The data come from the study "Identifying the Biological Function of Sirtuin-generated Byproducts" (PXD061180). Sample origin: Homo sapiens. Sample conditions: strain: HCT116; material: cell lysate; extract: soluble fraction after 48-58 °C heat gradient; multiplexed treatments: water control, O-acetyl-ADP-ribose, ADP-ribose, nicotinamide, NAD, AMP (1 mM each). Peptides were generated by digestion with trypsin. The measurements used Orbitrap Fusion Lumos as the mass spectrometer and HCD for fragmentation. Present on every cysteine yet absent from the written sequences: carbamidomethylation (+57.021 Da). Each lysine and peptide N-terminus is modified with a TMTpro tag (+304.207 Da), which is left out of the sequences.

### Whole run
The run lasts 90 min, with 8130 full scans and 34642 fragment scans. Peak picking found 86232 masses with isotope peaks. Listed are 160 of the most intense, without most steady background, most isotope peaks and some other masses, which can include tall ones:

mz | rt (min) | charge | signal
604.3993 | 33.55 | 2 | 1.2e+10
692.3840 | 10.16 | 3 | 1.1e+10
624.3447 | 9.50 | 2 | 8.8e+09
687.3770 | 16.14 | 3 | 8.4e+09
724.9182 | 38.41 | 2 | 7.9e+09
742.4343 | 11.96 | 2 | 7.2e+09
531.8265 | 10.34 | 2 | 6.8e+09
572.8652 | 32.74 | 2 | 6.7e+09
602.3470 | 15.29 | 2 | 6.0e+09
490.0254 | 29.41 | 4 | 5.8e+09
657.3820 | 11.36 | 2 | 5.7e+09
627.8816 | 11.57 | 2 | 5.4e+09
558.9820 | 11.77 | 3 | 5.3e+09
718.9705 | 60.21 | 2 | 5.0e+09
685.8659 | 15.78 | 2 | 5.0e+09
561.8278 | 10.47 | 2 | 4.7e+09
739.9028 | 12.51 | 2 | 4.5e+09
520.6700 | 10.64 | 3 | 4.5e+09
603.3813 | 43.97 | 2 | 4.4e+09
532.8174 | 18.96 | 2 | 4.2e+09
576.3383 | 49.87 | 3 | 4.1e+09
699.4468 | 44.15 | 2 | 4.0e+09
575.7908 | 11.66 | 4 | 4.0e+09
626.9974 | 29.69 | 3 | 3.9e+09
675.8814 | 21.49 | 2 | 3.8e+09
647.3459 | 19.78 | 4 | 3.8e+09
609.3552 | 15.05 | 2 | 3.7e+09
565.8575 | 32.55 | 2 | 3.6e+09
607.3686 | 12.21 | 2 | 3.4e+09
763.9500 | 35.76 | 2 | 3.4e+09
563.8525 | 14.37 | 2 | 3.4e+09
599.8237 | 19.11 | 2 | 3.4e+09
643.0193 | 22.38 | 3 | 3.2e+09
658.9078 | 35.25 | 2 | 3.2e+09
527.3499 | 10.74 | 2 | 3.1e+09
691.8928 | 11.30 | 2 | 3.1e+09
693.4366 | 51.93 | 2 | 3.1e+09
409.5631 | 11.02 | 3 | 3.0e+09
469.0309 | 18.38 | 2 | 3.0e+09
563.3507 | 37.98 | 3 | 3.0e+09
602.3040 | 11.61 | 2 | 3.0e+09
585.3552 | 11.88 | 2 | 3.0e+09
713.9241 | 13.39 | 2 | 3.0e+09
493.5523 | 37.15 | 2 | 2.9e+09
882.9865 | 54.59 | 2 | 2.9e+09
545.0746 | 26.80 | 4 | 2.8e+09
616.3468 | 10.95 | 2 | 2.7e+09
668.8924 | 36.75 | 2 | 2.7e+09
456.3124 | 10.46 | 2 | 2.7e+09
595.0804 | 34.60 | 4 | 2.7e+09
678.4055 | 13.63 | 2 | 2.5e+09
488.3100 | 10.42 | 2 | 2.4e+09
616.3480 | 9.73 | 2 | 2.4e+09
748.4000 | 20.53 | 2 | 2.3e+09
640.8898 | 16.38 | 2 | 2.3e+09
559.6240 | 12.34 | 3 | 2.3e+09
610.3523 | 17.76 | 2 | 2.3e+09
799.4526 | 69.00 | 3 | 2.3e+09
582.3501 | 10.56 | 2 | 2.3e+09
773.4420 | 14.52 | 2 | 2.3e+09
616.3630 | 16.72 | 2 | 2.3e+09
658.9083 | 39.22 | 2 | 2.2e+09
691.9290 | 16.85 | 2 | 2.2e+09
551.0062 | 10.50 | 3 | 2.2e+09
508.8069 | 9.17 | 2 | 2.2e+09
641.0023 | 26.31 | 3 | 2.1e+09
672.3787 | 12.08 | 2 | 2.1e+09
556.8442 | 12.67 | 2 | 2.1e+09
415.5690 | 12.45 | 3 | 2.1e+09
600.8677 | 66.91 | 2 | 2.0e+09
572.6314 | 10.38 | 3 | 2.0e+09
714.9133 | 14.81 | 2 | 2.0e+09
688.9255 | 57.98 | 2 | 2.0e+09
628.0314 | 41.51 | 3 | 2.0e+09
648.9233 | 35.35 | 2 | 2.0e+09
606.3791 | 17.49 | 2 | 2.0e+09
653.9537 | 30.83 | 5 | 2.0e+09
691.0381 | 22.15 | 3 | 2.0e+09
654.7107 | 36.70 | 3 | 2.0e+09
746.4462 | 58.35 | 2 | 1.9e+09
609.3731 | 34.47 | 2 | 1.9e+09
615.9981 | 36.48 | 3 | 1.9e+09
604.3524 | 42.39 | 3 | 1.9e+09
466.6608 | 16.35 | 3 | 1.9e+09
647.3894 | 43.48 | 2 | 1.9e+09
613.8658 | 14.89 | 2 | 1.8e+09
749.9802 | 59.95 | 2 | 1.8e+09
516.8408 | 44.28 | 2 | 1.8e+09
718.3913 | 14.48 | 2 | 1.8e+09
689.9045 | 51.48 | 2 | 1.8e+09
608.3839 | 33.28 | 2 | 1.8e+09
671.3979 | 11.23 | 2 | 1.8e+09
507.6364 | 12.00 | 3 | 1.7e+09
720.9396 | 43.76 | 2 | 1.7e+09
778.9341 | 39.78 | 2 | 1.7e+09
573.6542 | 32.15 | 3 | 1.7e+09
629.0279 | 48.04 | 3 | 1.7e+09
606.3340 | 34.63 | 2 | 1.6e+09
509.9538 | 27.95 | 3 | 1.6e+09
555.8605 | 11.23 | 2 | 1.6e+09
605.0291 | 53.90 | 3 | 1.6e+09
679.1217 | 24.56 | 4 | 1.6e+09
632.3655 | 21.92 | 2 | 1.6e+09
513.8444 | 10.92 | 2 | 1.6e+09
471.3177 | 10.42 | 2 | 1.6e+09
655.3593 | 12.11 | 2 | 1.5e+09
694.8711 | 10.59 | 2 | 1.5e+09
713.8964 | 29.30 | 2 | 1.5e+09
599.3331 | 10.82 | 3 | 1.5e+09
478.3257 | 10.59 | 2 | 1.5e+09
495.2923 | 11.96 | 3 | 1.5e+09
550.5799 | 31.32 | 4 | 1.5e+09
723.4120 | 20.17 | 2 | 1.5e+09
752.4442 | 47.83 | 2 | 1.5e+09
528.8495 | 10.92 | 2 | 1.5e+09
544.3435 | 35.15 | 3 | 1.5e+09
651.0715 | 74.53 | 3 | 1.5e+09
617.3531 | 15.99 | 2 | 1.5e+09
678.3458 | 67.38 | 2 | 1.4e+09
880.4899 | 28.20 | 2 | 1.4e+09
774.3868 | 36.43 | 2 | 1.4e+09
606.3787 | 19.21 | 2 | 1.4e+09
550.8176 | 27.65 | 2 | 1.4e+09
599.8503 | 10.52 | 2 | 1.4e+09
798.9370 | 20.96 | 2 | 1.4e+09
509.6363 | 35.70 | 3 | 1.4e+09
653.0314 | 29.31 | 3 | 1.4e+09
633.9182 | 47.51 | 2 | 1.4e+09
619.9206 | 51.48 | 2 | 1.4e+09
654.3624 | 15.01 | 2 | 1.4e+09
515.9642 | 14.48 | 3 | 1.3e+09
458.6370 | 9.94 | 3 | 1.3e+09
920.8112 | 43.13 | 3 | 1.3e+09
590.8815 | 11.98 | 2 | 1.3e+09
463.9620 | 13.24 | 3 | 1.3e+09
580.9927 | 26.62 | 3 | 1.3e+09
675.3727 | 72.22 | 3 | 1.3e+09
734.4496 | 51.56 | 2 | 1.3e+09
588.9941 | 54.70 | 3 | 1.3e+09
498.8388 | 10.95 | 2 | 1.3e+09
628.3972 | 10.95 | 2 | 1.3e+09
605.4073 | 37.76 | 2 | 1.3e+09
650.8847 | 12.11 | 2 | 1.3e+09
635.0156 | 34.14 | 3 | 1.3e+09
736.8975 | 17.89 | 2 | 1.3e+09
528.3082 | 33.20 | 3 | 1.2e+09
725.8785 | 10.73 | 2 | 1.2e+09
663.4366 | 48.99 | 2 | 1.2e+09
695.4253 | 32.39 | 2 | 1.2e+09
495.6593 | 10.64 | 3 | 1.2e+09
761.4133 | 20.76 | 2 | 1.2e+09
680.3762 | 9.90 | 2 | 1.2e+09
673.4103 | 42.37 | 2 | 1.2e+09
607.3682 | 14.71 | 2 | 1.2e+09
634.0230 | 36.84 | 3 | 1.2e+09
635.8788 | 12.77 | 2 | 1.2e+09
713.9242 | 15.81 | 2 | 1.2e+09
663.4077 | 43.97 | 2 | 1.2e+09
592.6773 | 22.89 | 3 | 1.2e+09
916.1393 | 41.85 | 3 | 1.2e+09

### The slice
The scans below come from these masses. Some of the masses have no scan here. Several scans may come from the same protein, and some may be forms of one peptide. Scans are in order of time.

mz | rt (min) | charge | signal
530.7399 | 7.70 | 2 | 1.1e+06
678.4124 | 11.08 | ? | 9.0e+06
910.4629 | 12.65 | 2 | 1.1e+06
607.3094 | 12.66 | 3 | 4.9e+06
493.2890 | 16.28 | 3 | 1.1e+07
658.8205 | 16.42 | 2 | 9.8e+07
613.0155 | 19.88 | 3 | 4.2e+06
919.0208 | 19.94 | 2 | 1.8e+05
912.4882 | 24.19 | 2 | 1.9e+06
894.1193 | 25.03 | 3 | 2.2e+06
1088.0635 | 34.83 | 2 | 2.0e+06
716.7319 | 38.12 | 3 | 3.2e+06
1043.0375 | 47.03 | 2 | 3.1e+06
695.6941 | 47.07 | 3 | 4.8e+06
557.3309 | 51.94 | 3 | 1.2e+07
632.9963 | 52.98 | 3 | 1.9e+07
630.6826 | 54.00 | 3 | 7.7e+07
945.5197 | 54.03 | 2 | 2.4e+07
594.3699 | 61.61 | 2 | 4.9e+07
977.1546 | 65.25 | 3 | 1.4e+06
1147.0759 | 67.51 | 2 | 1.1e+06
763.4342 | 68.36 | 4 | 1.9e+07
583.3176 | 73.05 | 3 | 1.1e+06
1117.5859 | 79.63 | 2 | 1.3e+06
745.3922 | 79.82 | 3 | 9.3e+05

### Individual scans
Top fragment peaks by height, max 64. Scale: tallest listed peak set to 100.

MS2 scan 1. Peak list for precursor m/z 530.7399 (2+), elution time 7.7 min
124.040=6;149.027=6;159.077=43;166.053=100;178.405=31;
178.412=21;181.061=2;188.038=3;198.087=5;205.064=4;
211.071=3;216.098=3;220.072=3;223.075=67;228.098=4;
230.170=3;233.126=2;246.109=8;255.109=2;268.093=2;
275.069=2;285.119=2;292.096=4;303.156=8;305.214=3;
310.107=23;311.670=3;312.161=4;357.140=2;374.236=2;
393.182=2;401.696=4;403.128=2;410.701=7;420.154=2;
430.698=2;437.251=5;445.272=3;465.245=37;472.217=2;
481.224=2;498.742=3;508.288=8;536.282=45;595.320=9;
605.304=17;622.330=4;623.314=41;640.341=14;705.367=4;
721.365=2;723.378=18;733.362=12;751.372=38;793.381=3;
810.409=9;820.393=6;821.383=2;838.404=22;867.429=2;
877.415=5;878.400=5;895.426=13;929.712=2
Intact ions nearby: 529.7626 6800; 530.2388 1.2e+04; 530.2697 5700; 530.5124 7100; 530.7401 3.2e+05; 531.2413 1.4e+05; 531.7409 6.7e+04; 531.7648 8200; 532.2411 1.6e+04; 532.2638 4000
Call: CASQSGM[+15.9949]
Estimated confidence: 99%
Annotation: y_2-CH4SO 159.077, y_1 166.053, int. SQ-H2O 198.087, y_2-H2O 205.064, int. SQ 216.098, y_2 223.075, y_3-CH4SO 246.109, y_3-H2O 292.096, whole tag 305.214, y_3 310.107, y_4-H2O 420.154, a_1 437.251, b_1 465.245, precursor-CH4SO^2 498.742, a_2 508.288, b_2 536.282, a_3 595.320, b_3-H2O 605.304, b_3 623.314, a_4 723.378, b_4-H2O 733.362, b_4 751.372, a_5 810.409, b_5-H2O 820.393, b_5-NH3 821.383, b_5 838.404, a_6 867.429, b_6-H2O 877.415, b_6-NH3 878.400, b_6 895.426

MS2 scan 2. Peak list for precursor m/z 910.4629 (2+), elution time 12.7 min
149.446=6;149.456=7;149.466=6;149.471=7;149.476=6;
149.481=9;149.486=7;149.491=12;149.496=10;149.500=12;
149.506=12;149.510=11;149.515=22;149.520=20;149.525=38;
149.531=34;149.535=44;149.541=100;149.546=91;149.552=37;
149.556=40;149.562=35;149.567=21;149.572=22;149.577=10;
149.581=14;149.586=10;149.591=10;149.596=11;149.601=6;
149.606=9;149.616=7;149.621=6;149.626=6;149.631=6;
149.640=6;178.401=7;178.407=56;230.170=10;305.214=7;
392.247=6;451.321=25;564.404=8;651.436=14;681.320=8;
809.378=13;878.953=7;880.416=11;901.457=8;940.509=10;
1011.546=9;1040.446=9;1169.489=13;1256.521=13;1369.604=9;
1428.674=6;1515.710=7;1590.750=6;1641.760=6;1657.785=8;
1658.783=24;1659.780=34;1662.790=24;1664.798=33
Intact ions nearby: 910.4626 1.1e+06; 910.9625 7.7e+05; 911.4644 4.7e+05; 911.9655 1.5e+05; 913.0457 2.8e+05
Call: SCEQACESLK
Estimated confidence: 90%
Annotation: whole tag 305.214, b_1 392.247, y_1 451.321, y_2 564.404, y_3 651.436, b_3 681.320, b_4 809.378, b_5 880.416, precursor-H2O^2 901.457, y_5 940.509, y_6 1011.546, b_6 1040.446, b_7 1169.489, b_8 1256.521, b_9 1369.604, y_9 1428.674

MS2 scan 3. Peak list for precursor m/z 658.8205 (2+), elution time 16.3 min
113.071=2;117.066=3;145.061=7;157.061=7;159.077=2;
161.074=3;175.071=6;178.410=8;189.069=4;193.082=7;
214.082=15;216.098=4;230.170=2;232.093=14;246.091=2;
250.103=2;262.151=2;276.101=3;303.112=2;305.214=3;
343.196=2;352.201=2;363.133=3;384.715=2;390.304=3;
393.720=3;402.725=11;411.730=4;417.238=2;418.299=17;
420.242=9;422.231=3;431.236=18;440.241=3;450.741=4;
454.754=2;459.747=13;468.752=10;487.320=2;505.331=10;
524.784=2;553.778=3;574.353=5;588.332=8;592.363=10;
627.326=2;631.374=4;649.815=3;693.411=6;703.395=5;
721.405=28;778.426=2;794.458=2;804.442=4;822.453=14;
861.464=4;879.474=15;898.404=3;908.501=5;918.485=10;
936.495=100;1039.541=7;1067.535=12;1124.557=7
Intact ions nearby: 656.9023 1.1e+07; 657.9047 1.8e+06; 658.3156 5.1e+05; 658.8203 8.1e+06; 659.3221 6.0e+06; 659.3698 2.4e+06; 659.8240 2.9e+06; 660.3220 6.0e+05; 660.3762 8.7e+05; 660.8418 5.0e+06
Call: LSSETGGMGSS
Estimated confidence: 99%
Annotation: int. GS-CO 117.066, int. GS 145.061, int. TG 159.077, int. GM-CO 161.074, y_2-H2O 175.071, int. GM 189.069, y_2 193.082, int. TGG 216.098, y_3-H2O 232.093, int. GGM 246.091, y_3 250.103, int. MGS 276.101, int. GGMG 303.112, whole tag 305.214, y_4-H2O 363.133, a_1 390.304, b_1 418.299, b_2-H2O 487.320, b_2 505.331, b_3-H2O 574.353, b_3 592.363, precursor-H2O^2 649.815, a_4 693.411, b_4-H2O 703.395, b_4 721.405, a_5 794.458, b_5-H2O 804.442, b_5 822.453, b_6-H2O 861.464, b_6 879.474, a_7 908.501, b_7-H2O 918.485, b_7 936.495, a_8 1039.541, b_8 1067.535, b_9 1124.557

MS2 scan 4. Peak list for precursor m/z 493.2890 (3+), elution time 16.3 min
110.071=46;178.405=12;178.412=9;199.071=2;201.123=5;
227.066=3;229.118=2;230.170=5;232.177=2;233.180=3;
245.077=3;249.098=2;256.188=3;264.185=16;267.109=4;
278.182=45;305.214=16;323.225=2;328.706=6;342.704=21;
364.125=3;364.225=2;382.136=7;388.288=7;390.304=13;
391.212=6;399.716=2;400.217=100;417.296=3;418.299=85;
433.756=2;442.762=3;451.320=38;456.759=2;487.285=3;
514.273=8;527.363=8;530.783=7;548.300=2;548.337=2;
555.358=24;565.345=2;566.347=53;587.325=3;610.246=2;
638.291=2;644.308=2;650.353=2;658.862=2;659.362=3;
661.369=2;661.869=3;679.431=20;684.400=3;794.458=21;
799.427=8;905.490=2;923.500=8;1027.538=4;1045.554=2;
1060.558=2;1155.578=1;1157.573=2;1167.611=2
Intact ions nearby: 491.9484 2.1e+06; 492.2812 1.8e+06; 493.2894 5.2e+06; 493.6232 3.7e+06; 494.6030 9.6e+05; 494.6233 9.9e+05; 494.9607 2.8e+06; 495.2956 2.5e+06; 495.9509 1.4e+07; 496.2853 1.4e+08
Call: IHEDLDK
Estimated confidence: 55%
Next best: LHEDLDK - 40%
Mass alone cannot separate the I and L versions.
Annotation, taking the likeliest candidate: Imm-H 110.071, int. DL-CO 201.123, int. ED-H2O 227.066, int. DL 229.118, int. ED 245.077, int. HE-H2O 249.098, int. HE 267.109, b_2^2 278.182, whole tag 305.214, b_3^2 342.704, int. HED-H2O 364.125, int. HED 382.136, a_1 390.304, b_4-H2O^2 391.212, b_4^2 400.217, b_1 418.299, y_1 451.320, b_5^2 456.759, precursor-H2O^3 487.285, b_6^2 514.273, a_2 527.363, y_6^2 530.783, y_2-H2O 548.337, b_2 555.358, y_2 566.347, y_3 679.431, b_3 684.400, y_4 794.458, b_4 799.427, y_5-H2O 905.490, y_5 923.500, b_6 1027.538, y_6 1060.558

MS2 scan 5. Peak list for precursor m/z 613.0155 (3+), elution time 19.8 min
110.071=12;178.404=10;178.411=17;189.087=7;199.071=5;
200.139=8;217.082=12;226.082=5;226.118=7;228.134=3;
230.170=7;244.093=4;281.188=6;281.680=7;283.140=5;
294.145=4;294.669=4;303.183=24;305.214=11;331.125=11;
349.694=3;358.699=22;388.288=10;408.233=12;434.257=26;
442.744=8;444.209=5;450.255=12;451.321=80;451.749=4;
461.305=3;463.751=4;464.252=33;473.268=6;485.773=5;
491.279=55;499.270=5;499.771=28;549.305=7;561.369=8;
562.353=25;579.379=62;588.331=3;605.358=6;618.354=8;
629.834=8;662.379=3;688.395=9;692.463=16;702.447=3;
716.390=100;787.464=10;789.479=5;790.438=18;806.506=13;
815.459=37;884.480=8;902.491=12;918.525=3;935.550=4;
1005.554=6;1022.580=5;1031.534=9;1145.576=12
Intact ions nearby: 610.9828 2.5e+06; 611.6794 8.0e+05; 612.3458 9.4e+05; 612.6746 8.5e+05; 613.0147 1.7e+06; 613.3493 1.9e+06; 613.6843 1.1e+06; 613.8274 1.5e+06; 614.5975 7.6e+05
Call: EGPQVSENLQK
Estimated confidence: 99%
Annotation: int. SE-CO 189.087, int. SE-H2O 199.071, int. QV-CO 200.139, int. SE 217.082, int. EN-H2O 226.082, int. PQ 226.118, int. QV 228.134, int. EN 244.093, y_2-NH3^2 281.680, int. GPQ 283.140, whole tag 305.214, int. SEN 331.125, b_1 434.257, int. QVSE 444.209, y_1 451.321, b_2-H2O 473.268, b_2 491.279, y_2-H2O 561.369, y_2-NH3 562.353, y_2 579.379, b_3 588.331, a_4 688.395, y_3 692.463, b_4 716.390, a_5 787.464, y_4-NH3 789.479, y_4 806.506, b_5 815.459, b_6-H2O 884.480, b_6 902.491, y_5-NH3 918.525, y_5 935.550, y_6-NH3 1005.554, y_6 1022.580, b_7 1031.534, b_8 1145.576

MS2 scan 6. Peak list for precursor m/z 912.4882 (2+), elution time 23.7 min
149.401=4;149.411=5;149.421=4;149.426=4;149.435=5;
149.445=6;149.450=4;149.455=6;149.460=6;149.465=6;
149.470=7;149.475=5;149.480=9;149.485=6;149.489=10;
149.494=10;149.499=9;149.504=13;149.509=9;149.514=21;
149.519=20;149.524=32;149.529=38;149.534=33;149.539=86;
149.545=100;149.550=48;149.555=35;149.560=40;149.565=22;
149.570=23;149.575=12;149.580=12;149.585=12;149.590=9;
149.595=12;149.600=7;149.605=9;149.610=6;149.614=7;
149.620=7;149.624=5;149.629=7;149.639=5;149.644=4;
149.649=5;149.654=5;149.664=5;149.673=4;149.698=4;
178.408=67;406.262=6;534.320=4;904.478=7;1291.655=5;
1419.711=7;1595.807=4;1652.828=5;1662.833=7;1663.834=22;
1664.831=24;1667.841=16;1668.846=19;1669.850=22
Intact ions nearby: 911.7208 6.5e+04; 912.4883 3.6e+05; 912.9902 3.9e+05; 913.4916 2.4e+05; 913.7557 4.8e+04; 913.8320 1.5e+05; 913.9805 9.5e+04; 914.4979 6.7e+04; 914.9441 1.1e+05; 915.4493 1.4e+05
Call: TQGANQSGQVFGLGR
Estimated confidence: 25%
Annotation: b_1 406.262, b_2 534.320, b_6 904.478

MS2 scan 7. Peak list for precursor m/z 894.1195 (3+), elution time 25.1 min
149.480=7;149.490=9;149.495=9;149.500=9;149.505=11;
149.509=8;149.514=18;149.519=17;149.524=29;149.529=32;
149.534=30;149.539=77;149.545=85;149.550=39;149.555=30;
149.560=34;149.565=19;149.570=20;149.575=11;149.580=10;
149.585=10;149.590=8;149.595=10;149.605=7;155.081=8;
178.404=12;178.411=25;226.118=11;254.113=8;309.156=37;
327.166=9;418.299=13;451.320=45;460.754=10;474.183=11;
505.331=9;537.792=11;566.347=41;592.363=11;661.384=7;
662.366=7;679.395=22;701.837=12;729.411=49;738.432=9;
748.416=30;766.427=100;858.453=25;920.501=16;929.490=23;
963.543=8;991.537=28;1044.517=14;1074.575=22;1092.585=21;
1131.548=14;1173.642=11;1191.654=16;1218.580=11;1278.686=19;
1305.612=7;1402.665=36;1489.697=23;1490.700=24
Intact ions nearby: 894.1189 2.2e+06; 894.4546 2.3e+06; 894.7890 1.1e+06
Call: LSSSSPGATVSPSSSDAEYDK
Estimated confidence: 99%
Annotation: int. PG 155.081, int. PGA 226.118, int. PGAT 327.166, b_1 418.299, y_1 451.320, int. PSSSD 474.183, b_2 505.331, y_2 566.347, b_3 592.363, b_4-H2O 661.384, b_4 679.395, y_10^2 701.837, y_3 729.411, a_5 738.432, b_5-H2O 748.416, b_5 766.427, y_4 858.453, b_7 920.501, y_5 929.490, a_8 963.543, b_8 991.537, y_6 1044.517, b_9-H2O 1074.575, b_9 1092.585, y_7 1131.548, b_10-H2O 1173.642, b_10 1191.654, y_8 1218.580, b_11 1278.686, y_9 1305.612, y_10 1402.665, y_11 1489.697, y_11+i 1490.700

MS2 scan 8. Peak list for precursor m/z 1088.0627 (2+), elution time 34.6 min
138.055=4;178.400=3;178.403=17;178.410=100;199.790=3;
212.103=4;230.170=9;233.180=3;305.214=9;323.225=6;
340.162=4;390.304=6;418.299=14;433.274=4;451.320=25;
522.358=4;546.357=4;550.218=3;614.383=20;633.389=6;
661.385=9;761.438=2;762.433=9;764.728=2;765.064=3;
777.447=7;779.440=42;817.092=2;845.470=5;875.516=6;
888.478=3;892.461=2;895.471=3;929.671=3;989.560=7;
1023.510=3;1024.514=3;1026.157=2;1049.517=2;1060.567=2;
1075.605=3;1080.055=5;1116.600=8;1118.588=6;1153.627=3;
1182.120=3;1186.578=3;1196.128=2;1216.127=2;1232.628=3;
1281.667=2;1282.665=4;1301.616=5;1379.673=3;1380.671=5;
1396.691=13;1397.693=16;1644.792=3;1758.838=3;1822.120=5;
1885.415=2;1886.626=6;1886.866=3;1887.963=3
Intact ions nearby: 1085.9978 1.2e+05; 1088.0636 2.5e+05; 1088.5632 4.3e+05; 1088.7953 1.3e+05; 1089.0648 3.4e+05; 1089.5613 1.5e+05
Call: INETINYEDPCAK
Estimated confidence: 99%
Annotation: whole tag 305.214, a_1 390.304, b_1 418.299, y_1 451.320, y_2 522.358, a_3 633.389, b_3 661.385, b_4 762.433, y_4 779.440, b_5 875.516, b_6 989.560, y_6 1023.510, y_6+i 1024.514, y_7 1186.578, b_8 1281.667, b_9-NH3 1379.673, b_9-NH3+i 1380.671, b_9 1396.691, b_9+i 1397.693

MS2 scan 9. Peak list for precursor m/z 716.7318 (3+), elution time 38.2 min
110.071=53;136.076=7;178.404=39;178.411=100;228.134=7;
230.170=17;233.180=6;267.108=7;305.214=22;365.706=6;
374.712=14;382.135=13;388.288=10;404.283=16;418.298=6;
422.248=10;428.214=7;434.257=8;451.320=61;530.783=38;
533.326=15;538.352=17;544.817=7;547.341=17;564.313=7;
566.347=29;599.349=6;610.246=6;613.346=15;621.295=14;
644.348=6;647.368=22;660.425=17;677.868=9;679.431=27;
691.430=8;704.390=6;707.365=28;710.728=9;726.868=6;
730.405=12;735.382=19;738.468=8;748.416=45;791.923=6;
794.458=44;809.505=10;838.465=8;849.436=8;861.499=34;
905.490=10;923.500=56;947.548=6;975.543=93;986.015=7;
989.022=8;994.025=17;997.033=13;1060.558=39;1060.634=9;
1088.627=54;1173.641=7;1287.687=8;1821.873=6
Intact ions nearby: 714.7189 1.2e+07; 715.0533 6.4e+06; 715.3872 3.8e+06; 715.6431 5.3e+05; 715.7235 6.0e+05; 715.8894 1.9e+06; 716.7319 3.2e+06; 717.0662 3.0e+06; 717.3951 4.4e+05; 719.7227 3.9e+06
Call: VENTLNIHEDLDK
Estimated confidence: 99%
Annotation: Imm-H 110.071, int. LN 228.134, int. HE 267.108, whole tag 305.214, int. HED 382.135, b_1 404.283, y_1 451.320, y_6^2 530.783, b_2 533.326, y_2 566.347, b_8^2 613.346, y_8^2 644.348, b_3 647.368, b_9^2 677.868, y_3 679.431, precursor-H2O^3 710.728, b_10-NH3^2 726.868, b_4-H2O 730.405, b_10^2 735.382, b_4 748.416, b_11^2 791.923, y_4 794.458, b_12^2 849.436, b_5 861.499, y_5-H2O 905.490, y_5 923.500, a_6 947.548, b_6 975.543, y_6 1060.558, a_7 1060.634, b_7 1088.627, y_7 1173.641, y_8 1287.687

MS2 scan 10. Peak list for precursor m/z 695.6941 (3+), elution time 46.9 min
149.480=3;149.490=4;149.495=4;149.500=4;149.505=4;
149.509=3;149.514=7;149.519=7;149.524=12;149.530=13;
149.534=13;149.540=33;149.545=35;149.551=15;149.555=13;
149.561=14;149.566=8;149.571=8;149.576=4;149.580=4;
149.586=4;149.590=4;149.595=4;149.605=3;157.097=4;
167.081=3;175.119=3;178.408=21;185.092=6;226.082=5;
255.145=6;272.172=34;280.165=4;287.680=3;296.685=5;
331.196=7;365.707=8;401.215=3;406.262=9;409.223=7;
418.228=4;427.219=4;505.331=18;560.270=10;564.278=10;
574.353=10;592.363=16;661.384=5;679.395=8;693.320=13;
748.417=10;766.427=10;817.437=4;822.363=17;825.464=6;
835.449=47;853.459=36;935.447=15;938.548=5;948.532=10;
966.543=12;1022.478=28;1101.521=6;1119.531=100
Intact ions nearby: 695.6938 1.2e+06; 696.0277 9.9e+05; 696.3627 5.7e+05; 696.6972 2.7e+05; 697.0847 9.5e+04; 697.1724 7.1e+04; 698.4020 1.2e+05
Call: TVSSSSLPSLEEYEPR
Estimated confidence: 99%
Annotation: int. PS-CO 157.097, int. PS-H2O 167.081, y_1 175.119, int. PS 185.092, y_2-NH3 255.145, y_2 272.172, y_3 401.215, b_1 406.262, int. PSLE 427.219, b_2 505.331, y_9^2 560.270, y_4 564.278, b_3-H2O 574.353, b_3 592.363, b_4-H2O 661.384, b_4 679.395, y_5 693.320, b_5-H2O 748.417, b_5 766.427, y_6 822.363, a_6 825.464, b_6-H2O 835.449, b_6 853.459, y_7 935.447, a_7 938.548, b_7-H2O 948.532, b_7 966.543, y_8 1022.478, y_9-H2O 1101.521, y_9 1119.531

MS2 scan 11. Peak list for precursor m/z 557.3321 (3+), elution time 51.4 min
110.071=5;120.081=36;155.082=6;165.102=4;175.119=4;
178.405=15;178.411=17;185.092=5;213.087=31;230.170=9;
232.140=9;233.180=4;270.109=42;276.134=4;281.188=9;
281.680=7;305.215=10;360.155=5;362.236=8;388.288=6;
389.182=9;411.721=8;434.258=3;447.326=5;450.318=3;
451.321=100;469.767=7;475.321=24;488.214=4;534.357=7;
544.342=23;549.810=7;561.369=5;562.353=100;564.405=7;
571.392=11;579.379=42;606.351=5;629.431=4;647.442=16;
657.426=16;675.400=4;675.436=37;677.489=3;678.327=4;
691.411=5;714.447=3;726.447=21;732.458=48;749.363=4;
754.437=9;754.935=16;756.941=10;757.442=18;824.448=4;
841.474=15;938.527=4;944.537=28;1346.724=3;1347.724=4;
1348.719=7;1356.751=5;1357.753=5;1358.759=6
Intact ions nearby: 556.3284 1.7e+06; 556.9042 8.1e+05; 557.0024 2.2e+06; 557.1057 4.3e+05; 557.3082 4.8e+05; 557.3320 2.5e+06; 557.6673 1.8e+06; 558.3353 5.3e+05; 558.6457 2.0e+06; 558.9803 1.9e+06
Call: GLSIGPDFQK
Estimated confidence: 99%
Annotation: Imm-F 120.081, int. GP 155.082, int. PD-CO 185.092, int. PD 213.087, int. GPD 270.109, int. FQ 276.134, y_2-NH3^2 281.680, whole tag 305.215, int. PDF 360.155, b_1 362.236, a_2 447.326, y_1 451.321, y_5^2 469.767, b_2 475.321, int. PDFQ 488.214, a_3 534.357, b_3-H2O 544.342, y_2-H2O 561.369, b_3 562.353, y_2 579.379, a_4 647.442, b_4-H2O 657.426, b_4 675.436, b_5-H2O 714.447, y_3 726.447, b_5 732.458, y_4-NH3 824.448, y_4 841.474, y_5 938.527, b_7 944.537

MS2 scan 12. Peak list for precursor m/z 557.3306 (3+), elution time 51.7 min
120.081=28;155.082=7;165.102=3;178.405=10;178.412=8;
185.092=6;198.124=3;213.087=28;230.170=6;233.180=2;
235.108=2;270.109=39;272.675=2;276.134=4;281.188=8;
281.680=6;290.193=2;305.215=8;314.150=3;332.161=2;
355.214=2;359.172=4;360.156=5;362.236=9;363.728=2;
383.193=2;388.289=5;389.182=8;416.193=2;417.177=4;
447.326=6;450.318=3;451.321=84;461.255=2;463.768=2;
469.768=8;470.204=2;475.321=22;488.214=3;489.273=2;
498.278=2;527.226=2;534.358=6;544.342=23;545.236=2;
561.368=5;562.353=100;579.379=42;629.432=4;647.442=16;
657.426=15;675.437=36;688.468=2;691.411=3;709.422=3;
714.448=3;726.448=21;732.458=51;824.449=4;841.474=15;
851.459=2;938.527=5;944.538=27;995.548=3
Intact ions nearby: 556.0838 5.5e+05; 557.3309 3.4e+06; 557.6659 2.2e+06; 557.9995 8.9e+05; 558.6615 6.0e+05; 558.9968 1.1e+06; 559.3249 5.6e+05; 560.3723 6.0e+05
The same precursor as scan 11 and at about the same time. Recurring here: scan 11's b_5, b_7, y_1, y_2, y_3, y_4, y_5 and y_5^2.
Call: GLSIGPDFQK
Estimated confidence: 99%
Annotation: Imm-F 120.081, int. GP 155.082, int. PD-CO 185.092, int. PD 213.087, int. GPD 270.109, int. FQ 276.134, y_2-NH3^2 281.680, y_2^2 290.193, whole tag 305.215, y_3-NH3^2 355.214, int. PDF 360.156, b_1 362.236, y_3^2 363.728, int. IGPD 383.193, int. GPDF 417.177, a_2 447.326, y_1 451.321, y_5-NH3^2 461.255, y_5^2 469.768, b_2 475.321, int. PDFQ 488.214, y_6-H2O^2 489.273, y_6^2 498.278, a_3 534.358, b_3-H2O 544.342, y_2-H2O 561.368, b_3 562.353, y_2 579.379, a_4 647.442, b_4-H2O 657.426, b_4 675.437, y_3-NH3 709.422, b_5-H2O 714.448, y_3 726.448, b_5 732.458, y_4-NH3 824.449, y_4 841.474, y_5 938.527, b_7 944.538, y_6 995.548

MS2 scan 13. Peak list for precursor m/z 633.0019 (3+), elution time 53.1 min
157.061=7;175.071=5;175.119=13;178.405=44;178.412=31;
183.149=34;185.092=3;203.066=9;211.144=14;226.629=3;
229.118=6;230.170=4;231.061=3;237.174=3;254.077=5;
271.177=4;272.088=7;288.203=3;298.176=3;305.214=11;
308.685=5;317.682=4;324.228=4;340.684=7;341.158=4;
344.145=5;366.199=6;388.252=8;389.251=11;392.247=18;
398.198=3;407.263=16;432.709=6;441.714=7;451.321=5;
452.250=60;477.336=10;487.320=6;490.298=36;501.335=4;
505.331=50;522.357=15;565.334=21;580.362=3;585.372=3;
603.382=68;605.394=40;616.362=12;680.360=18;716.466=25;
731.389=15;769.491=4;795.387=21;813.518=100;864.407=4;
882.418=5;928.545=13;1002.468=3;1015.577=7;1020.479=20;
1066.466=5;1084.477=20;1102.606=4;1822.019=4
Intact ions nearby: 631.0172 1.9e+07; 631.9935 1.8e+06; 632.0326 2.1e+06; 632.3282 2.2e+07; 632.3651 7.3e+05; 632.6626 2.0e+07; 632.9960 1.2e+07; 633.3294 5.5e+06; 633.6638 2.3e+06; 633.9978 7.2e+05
Call: M[+15.9949]LDDSSDPILTTIR
Estimated confidence: 99%
Annotation: int. SS-H2O 157.061, int. SS 175.071, y_1 175.119, int. PI-CO 183.149, int. DS 203.066, int. PI 211.144, int. LD 229.118, int. DD 231.061, y_2-NH3 271.177, y_2 288.203, whole tag 305.214, int. PIL 324.228, int. LDD 344.145, y_3 389.251, y_7^2 407.263, b_1 452.250, y_4 490.298, b_2-CH4SO 501.335, b_2 565.334, y_5-H2O 585.372, y_5 603.382, b_3-CH4SO 616.362, b_3 680.360, y_6 716.466, b_4-CH4SO 731.389, b_4 795.387, y_7 813.518, b_5-H2O 864.407, b_5 882.418, y_8 928.545, y_9 1015.577, b_7-CH4SO 1020.479, b_7-H2O 1066.466, b_7 1084.477, y_10 1102.606

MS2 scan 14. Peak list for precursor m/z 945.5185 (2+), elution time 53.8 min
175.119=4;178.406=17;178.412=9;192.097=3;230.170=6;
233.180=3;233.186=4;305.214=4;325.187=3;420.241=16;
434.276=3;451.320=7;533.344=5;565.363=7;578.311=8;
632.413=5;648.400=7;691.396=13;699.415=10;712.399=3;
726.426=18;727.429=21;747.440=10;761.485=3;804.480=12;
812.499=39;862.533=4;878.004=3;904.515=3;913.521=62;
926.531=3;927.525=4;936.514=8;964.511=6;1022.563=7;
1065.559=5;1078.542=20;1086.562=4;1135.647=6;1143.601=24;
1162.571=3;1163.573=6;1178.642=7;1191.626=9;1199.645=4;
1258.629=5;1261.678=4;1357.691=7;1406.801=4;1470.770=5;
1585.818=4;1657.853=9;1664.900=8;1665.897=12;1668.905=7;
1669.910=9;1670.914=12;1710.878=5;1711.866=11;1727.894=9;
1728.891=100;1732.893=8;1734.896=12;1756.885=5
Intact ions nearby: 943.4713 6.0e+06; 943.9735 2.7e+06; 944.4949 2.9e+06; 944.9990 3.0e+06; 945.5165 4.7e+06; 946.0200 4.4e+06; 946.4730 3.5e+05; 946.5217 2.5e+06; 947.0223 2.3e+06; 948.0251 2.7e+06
Call: DGTILCTLM[+15.9949]NK
Estimated confidence: 99%
Annotation: whole tag 305.214, b_1 420.241, y_1 451.320, y_2 565.363, b_3 578.311, y_3-CH4SO 648.400, b_4 691.396, y_3 712.399, y_4-CH4SO 761.485, b_5 804.480, y_5-CH4SO 862.533, precursor-CH4SO^2 913.521, y_5 926.531, precursor-H2O^2 936.514, b_6 964.511, y_6-CH4SO 1022.563, b_7 1065.559, y_6 1086.562, y_7-CH4SO 1135.647, b_8 1178.642, y_7 1199.645, b_9-CH4SO 1261.678, y_10-CH4SO 1406.801

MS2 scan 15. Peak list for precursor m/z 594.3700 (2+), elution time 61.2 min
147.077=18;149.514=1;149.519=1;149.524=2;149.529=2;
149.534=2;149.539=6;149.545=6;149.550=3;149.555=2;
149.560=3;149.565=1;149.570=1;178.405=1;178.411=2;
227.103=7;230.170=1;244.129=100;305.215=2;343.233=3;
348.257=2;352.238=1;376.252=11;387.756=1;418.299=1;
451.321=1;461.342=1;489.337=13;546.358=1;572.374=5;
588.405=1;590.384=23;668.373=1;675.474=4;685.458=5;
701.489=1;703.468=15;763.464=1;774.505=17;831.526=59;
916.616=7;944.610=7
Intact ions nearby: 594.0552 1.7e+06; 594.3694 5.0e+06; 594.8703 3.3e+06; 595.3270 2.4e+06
Call: AITIAGIPQ
Estimated confidence: 99%
Annotation: y_1 147.077, y_2-NH3 227.103, y_2 244.129, whole tag 305.215, a_1 348.257, b_1 376.252, a_2 461.342, b_2 489.337, b_3-H2O 572.374, b_3 590.384, a_4 675.474, b_4-H2O 685.458, b_4 703.468, b_5 774.505, b_6 831.526, a_7 916.616, b_7 944.610

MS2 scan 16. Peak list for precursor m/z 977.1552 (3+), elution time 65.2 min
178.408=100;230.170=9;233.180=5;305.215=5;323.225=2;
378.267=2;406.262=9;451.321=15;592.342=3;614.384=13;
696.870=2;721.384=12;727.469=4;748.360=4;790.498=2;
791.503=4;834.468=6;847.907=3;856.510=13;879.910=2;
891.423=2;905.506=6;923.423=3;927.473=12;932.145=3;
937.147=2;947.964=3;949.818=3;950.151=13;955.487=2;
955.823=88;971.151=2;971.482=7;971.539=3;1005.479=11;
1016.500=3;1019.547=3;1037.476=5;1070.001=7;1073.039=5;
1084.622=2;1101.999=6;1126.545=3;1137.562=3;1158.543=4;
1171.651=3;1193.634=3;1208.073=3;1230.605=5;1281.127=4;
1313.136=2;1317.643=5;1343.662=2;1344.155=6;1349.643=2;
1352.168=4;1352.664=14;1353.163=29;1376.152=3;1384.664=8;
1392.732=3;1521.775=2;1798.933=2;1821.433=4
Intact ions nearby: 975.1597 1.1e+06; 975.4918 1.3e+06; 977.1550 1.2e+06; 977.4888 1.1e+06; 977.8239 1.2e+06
Call: no peptide assigned

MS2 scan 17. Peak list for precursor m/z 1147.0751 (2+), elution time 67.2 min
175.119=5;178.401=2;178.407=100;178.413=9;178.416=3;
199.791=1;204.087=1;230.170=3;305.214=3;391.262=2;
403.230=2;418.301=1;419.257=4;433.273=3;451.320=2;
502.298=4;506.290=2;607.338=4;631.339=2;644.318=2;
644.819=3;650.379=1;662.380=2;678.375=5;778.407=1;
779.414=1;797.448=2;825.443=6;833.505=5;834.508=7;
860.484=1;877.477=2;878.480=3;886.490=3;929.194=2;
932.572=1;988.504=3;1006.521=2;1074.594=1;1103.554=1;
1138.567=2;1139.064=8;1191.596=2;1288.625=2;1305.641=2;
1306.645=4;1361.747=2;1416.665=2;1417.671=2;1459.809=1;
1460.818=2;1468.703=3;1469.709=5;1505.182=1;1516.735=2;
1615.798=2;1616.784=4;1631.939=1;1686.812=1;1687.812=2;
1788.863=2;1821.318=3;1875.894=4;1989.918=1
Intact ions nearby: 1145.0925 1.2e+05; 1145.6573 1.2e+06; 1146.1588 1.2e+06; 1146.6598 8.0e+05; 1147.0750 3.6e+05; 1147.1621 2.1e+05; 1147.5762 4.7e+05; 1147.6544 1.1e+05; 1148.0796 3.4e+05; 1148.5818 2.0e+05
Call: NSTAFYNNAEVFEVVER
Estimated confidence: 99%
Annotation: y_1 175.119, whole tag 305.214, a_1 391.262, y_3 403.230, b_1 419.257, y_4 502.298, b_2 506.290, b_3 607.338, y_5 631.339, y_11-H2O^2 644.318, y_11-NH3^2 644.819, a_4 650.379, b_4 678.375, y_6 778.407, a_5 797.448, b_5 825.443, y_7 877.477, b_6 988.504, y_8 1006.521, precursor-NH3^2 1138.567, y_10 1191.596, y_11-NH3 1288.625, y_11 1305.641, y_11+i 1306.645, b_10 1416.665, b_10+i 1417.671, y_12 1468.703, y_14 1686.812, y_14+i 1687.812

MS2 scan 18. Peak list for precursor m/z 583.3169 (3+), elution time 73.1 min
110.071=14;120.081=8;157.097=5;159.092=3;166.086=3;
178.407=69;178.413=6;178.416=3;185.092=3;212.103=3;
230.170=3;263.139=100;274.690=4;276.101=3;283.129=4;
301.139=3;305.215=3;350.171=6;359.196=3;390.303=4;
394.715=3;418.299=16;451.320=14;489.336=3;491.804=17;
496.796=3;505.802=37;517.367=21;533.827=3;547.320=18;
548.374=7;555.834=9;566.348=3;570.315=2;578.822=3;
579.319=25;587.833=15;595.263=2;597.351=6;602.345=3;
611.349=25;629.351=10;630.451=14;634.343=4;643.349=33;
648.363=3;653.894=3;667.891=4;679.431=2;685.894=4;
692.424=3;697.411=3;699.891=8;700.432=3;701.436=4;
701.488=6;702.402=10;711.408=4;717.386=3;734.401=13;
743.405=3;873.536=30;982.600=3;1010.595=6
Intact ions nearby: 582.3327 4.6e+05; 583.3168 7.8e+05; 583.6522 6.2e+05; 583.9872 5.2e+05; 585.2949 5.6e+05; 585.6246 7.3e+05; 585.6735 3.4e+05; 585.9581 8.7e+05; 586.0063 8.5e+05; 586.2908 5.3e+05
Call: IVLAGDHM[+15.9949]QLSPF
Estimated confidence: 99%
Annotation: Imm-H 110.071, Imm-F 120.081, int. SP-CO 157.097, y_1 166.086, int. SP 185.092, y_2 263.139, int. M[+15.9949]Q 276.101, whole tag 305.215, y_3 350.171, a_1 390.303, b_1 418.299, b_7-H2O^2 496.796, b_7^2 505.802, b_2 517.367, b_8-H2O^2 570.315, b_8^2 579.319, b_3 630.451, b_9-H2O^2 634.343, b_9^2 643.349, b_10^2 699.891, b_4 701.488, b_11-H2O^2 734.401, b_11^2 743.405, b_6 873.536, a_7 982.600, b_7 1010.595

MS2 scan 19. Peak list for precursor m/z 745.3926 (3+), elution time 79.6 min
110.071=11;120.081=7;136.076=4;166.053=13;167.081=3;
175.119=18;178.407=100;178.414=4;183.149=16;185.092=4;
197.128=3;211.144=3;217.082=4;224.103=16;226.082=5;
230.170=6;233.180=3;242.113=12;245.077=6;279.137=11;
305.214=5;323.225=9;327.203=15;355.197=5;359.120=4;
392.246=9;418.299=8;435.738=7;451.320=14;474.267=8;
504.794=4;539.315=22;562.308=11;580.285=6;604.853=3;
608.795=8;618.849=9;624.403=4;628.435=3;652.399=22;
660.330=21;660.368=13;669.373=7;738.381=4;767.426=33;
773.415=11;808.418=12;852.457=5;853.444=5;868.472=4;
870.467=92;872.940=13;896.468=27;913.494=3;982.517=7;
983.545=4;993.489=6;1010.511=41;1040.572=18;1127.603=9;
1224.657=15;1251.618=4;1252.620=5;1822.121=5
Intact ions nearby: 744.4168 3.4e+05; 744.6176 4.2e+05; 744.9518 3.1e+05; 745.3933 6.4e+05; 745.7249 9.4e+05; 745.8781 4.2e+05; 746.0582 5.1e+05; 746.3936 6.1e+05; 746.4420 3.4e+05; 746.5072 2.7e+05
Call: SFIDENPSGLPIGEALDR
Estimated confidence: 99%
Annotation: Imm-F 120.081, int. PS-H2O 167.081, y_1 175.119, int. LP-CO 183.149, int. PS 185.092, int. LP 211.144, int. DE-CO 217.082, int. PSG-H2O 224.103, int. PSG 242.113, int. DE 245.077, whole tag 305.214, int. PSGL 355.197, int. DEN 359.120, b_1 392.246, y_8^2 435.738, y_4 474.267, b_2 539.315, a_3 624.403, b_3 652.399, y_6 660.330, b_4 767.426, y_7 773.415, y_8-H2O 852.457, y_8-NH3 853.444, a_5 868.472, y_8 870.467, b_5 896.468, a_6 982.517, y_9 983.545, b_6-NH3 993.489, b_6 1010.511, y_10 1040.572, y_11 1127.603, y_12 1224.657, b_9 1251.618, b_9+i 1252.620

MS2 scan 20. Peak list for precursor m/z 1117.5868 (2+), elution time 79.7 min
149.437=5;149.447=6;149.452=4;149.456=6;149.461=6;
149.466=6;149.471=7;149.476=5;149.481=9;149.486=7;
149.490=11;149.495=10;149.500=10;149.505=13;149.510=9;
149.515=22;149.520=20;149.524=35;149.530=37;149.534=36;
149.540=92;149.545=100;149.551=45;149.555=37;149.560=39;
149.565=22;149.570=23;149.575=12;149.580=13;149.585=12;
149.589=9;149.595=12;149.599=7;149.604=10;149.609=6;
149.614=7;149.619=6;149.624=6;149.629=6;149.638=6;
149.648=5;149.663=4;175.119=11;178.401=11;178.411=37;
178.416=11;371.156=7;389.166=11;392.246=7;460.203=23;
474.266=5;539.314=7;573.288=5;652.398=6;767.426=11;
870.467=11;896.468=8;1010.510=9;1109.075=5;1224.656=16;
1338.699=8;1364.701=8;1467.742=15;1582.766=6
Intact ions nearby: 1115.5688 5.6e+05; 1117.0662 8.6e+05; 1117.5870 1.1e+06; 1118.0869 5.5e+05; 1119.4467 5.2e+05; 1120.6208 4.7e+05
The same neutral mass as scan 19, in a different charge state and at about the same time. The peaks in common include scan 19's b_3, b_4, b_5, b_6, y_1, y_4, y_8 and y_12.
Call: SFIDENPSGLPIGEALDR
Estimated confidence: 90%
Annotation: y_1 175.119, b_1 392.246, y_4 474.266, b_2 539.314, b_3 652.398, b_4 767.426, y_8 870.467, b_5 896.468, b_6 1010.510, precursor-NH3^2 1109.075, y_12 1224.656, y_13 1338.699, b_10 1364.701, y_14 1467.742, y_15 1582.766

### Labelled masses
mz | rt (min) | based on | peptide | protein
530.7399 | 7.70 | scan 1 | CASQSGM[+15.9949] | CNN2
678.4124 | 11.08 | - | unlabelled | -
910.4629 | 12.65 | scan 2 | SCEQACESLK | HELZ
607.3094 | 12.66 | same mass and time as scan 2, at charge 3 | SCEQACESLK | HELZ
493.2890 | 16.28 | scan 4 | IHEDLDK (I or L uncertain) | NCOA7 (or a close relative)
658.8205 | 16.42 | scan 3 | LSSETGGMGSS | PCBP2
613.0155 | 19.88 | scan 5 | EGPQVSENLQK | NCOA7
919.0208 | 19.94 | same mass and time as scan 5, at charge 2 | EGPQVSENLQK | NCOA7
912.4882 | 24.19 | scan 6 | TQGANQSGQVFGLGR (only a guess) | CNN2, if the peptide is right
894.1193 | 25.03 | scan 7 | LSSSSPGATVSPSSSDAEYDK | NCOA7
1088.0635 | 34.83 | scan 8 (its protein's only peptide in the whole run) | INETINYEDPCAK | RANBP6 (rests on one peptide)
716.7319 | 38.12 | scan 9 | VENTLNIHEDLDK | NCOA7
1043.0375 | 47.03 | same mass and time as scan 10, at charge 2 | TVSSSSLPSLEEYEPR | HELZ
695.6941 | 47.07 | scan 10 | TVSSSSLPSLEEYEPR | HELZ
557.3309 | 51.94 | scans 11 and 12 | GLSIGPDFQK | CNN2
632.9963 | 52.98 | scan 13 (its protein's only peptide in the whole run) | M[+15.9949]LDDSSDPILTTIR | GYS1 (rests on one peptide)
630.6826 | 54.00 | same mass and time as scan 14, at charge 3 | DGTILCTLM[+15.9949]NK | CNN2
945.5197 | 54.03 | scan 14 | DGTILCTLM[+15.9949]NK | CNN2
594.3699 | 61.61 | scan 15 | AITIAGIPQ | PCBP2
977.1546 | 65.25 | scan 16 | unlabelled | -
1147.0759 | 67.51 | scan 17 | NSTAFYNNAEVFEVVER | HELZ
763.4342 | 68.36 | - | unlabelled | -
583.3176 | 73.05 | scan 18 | IVLAGDHM[+15.9949]QLSPF | HELZ
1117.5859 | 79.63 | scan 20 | SFIDENPSGLPIGEALDR | HELZ
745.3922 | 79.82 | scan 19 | SFIDENPSGLPIGEALDR | HELZ

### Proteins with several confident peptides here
- Scans 1, 11, 12 and 14: 3 peptides of Calponin-2 (CNN2, Q99439). These scans cover residues 43-52, 56-66 and 175-181 of its 309 residues. Scan 6 may belong here too.
- Scans 2, 10, 17, 18, 19 and 20: 5 peptides of Probable helicase with zinc finger domain (HELZ, P42694). These scans cover residues 9-18, 817-829, 914-930, 1481-1498 and 1736-1751 of its 1942 residues.
- Scans 3 and 15: 2 peptides of Poly(rC)-binding protein 2 (PCBP2, Q15366). These scans cover residues 145-153 and 355-365 of its 365 residues.
- Scans 4, 5, 7 and 9: 4 peptides of Nuclear receptor coactivator 7 (NCOA7, Q8NI08). These scans cover residues 169-189, 507-519 and 532-542 of its 942 residues. 1 of the peptides could also come from a close relative.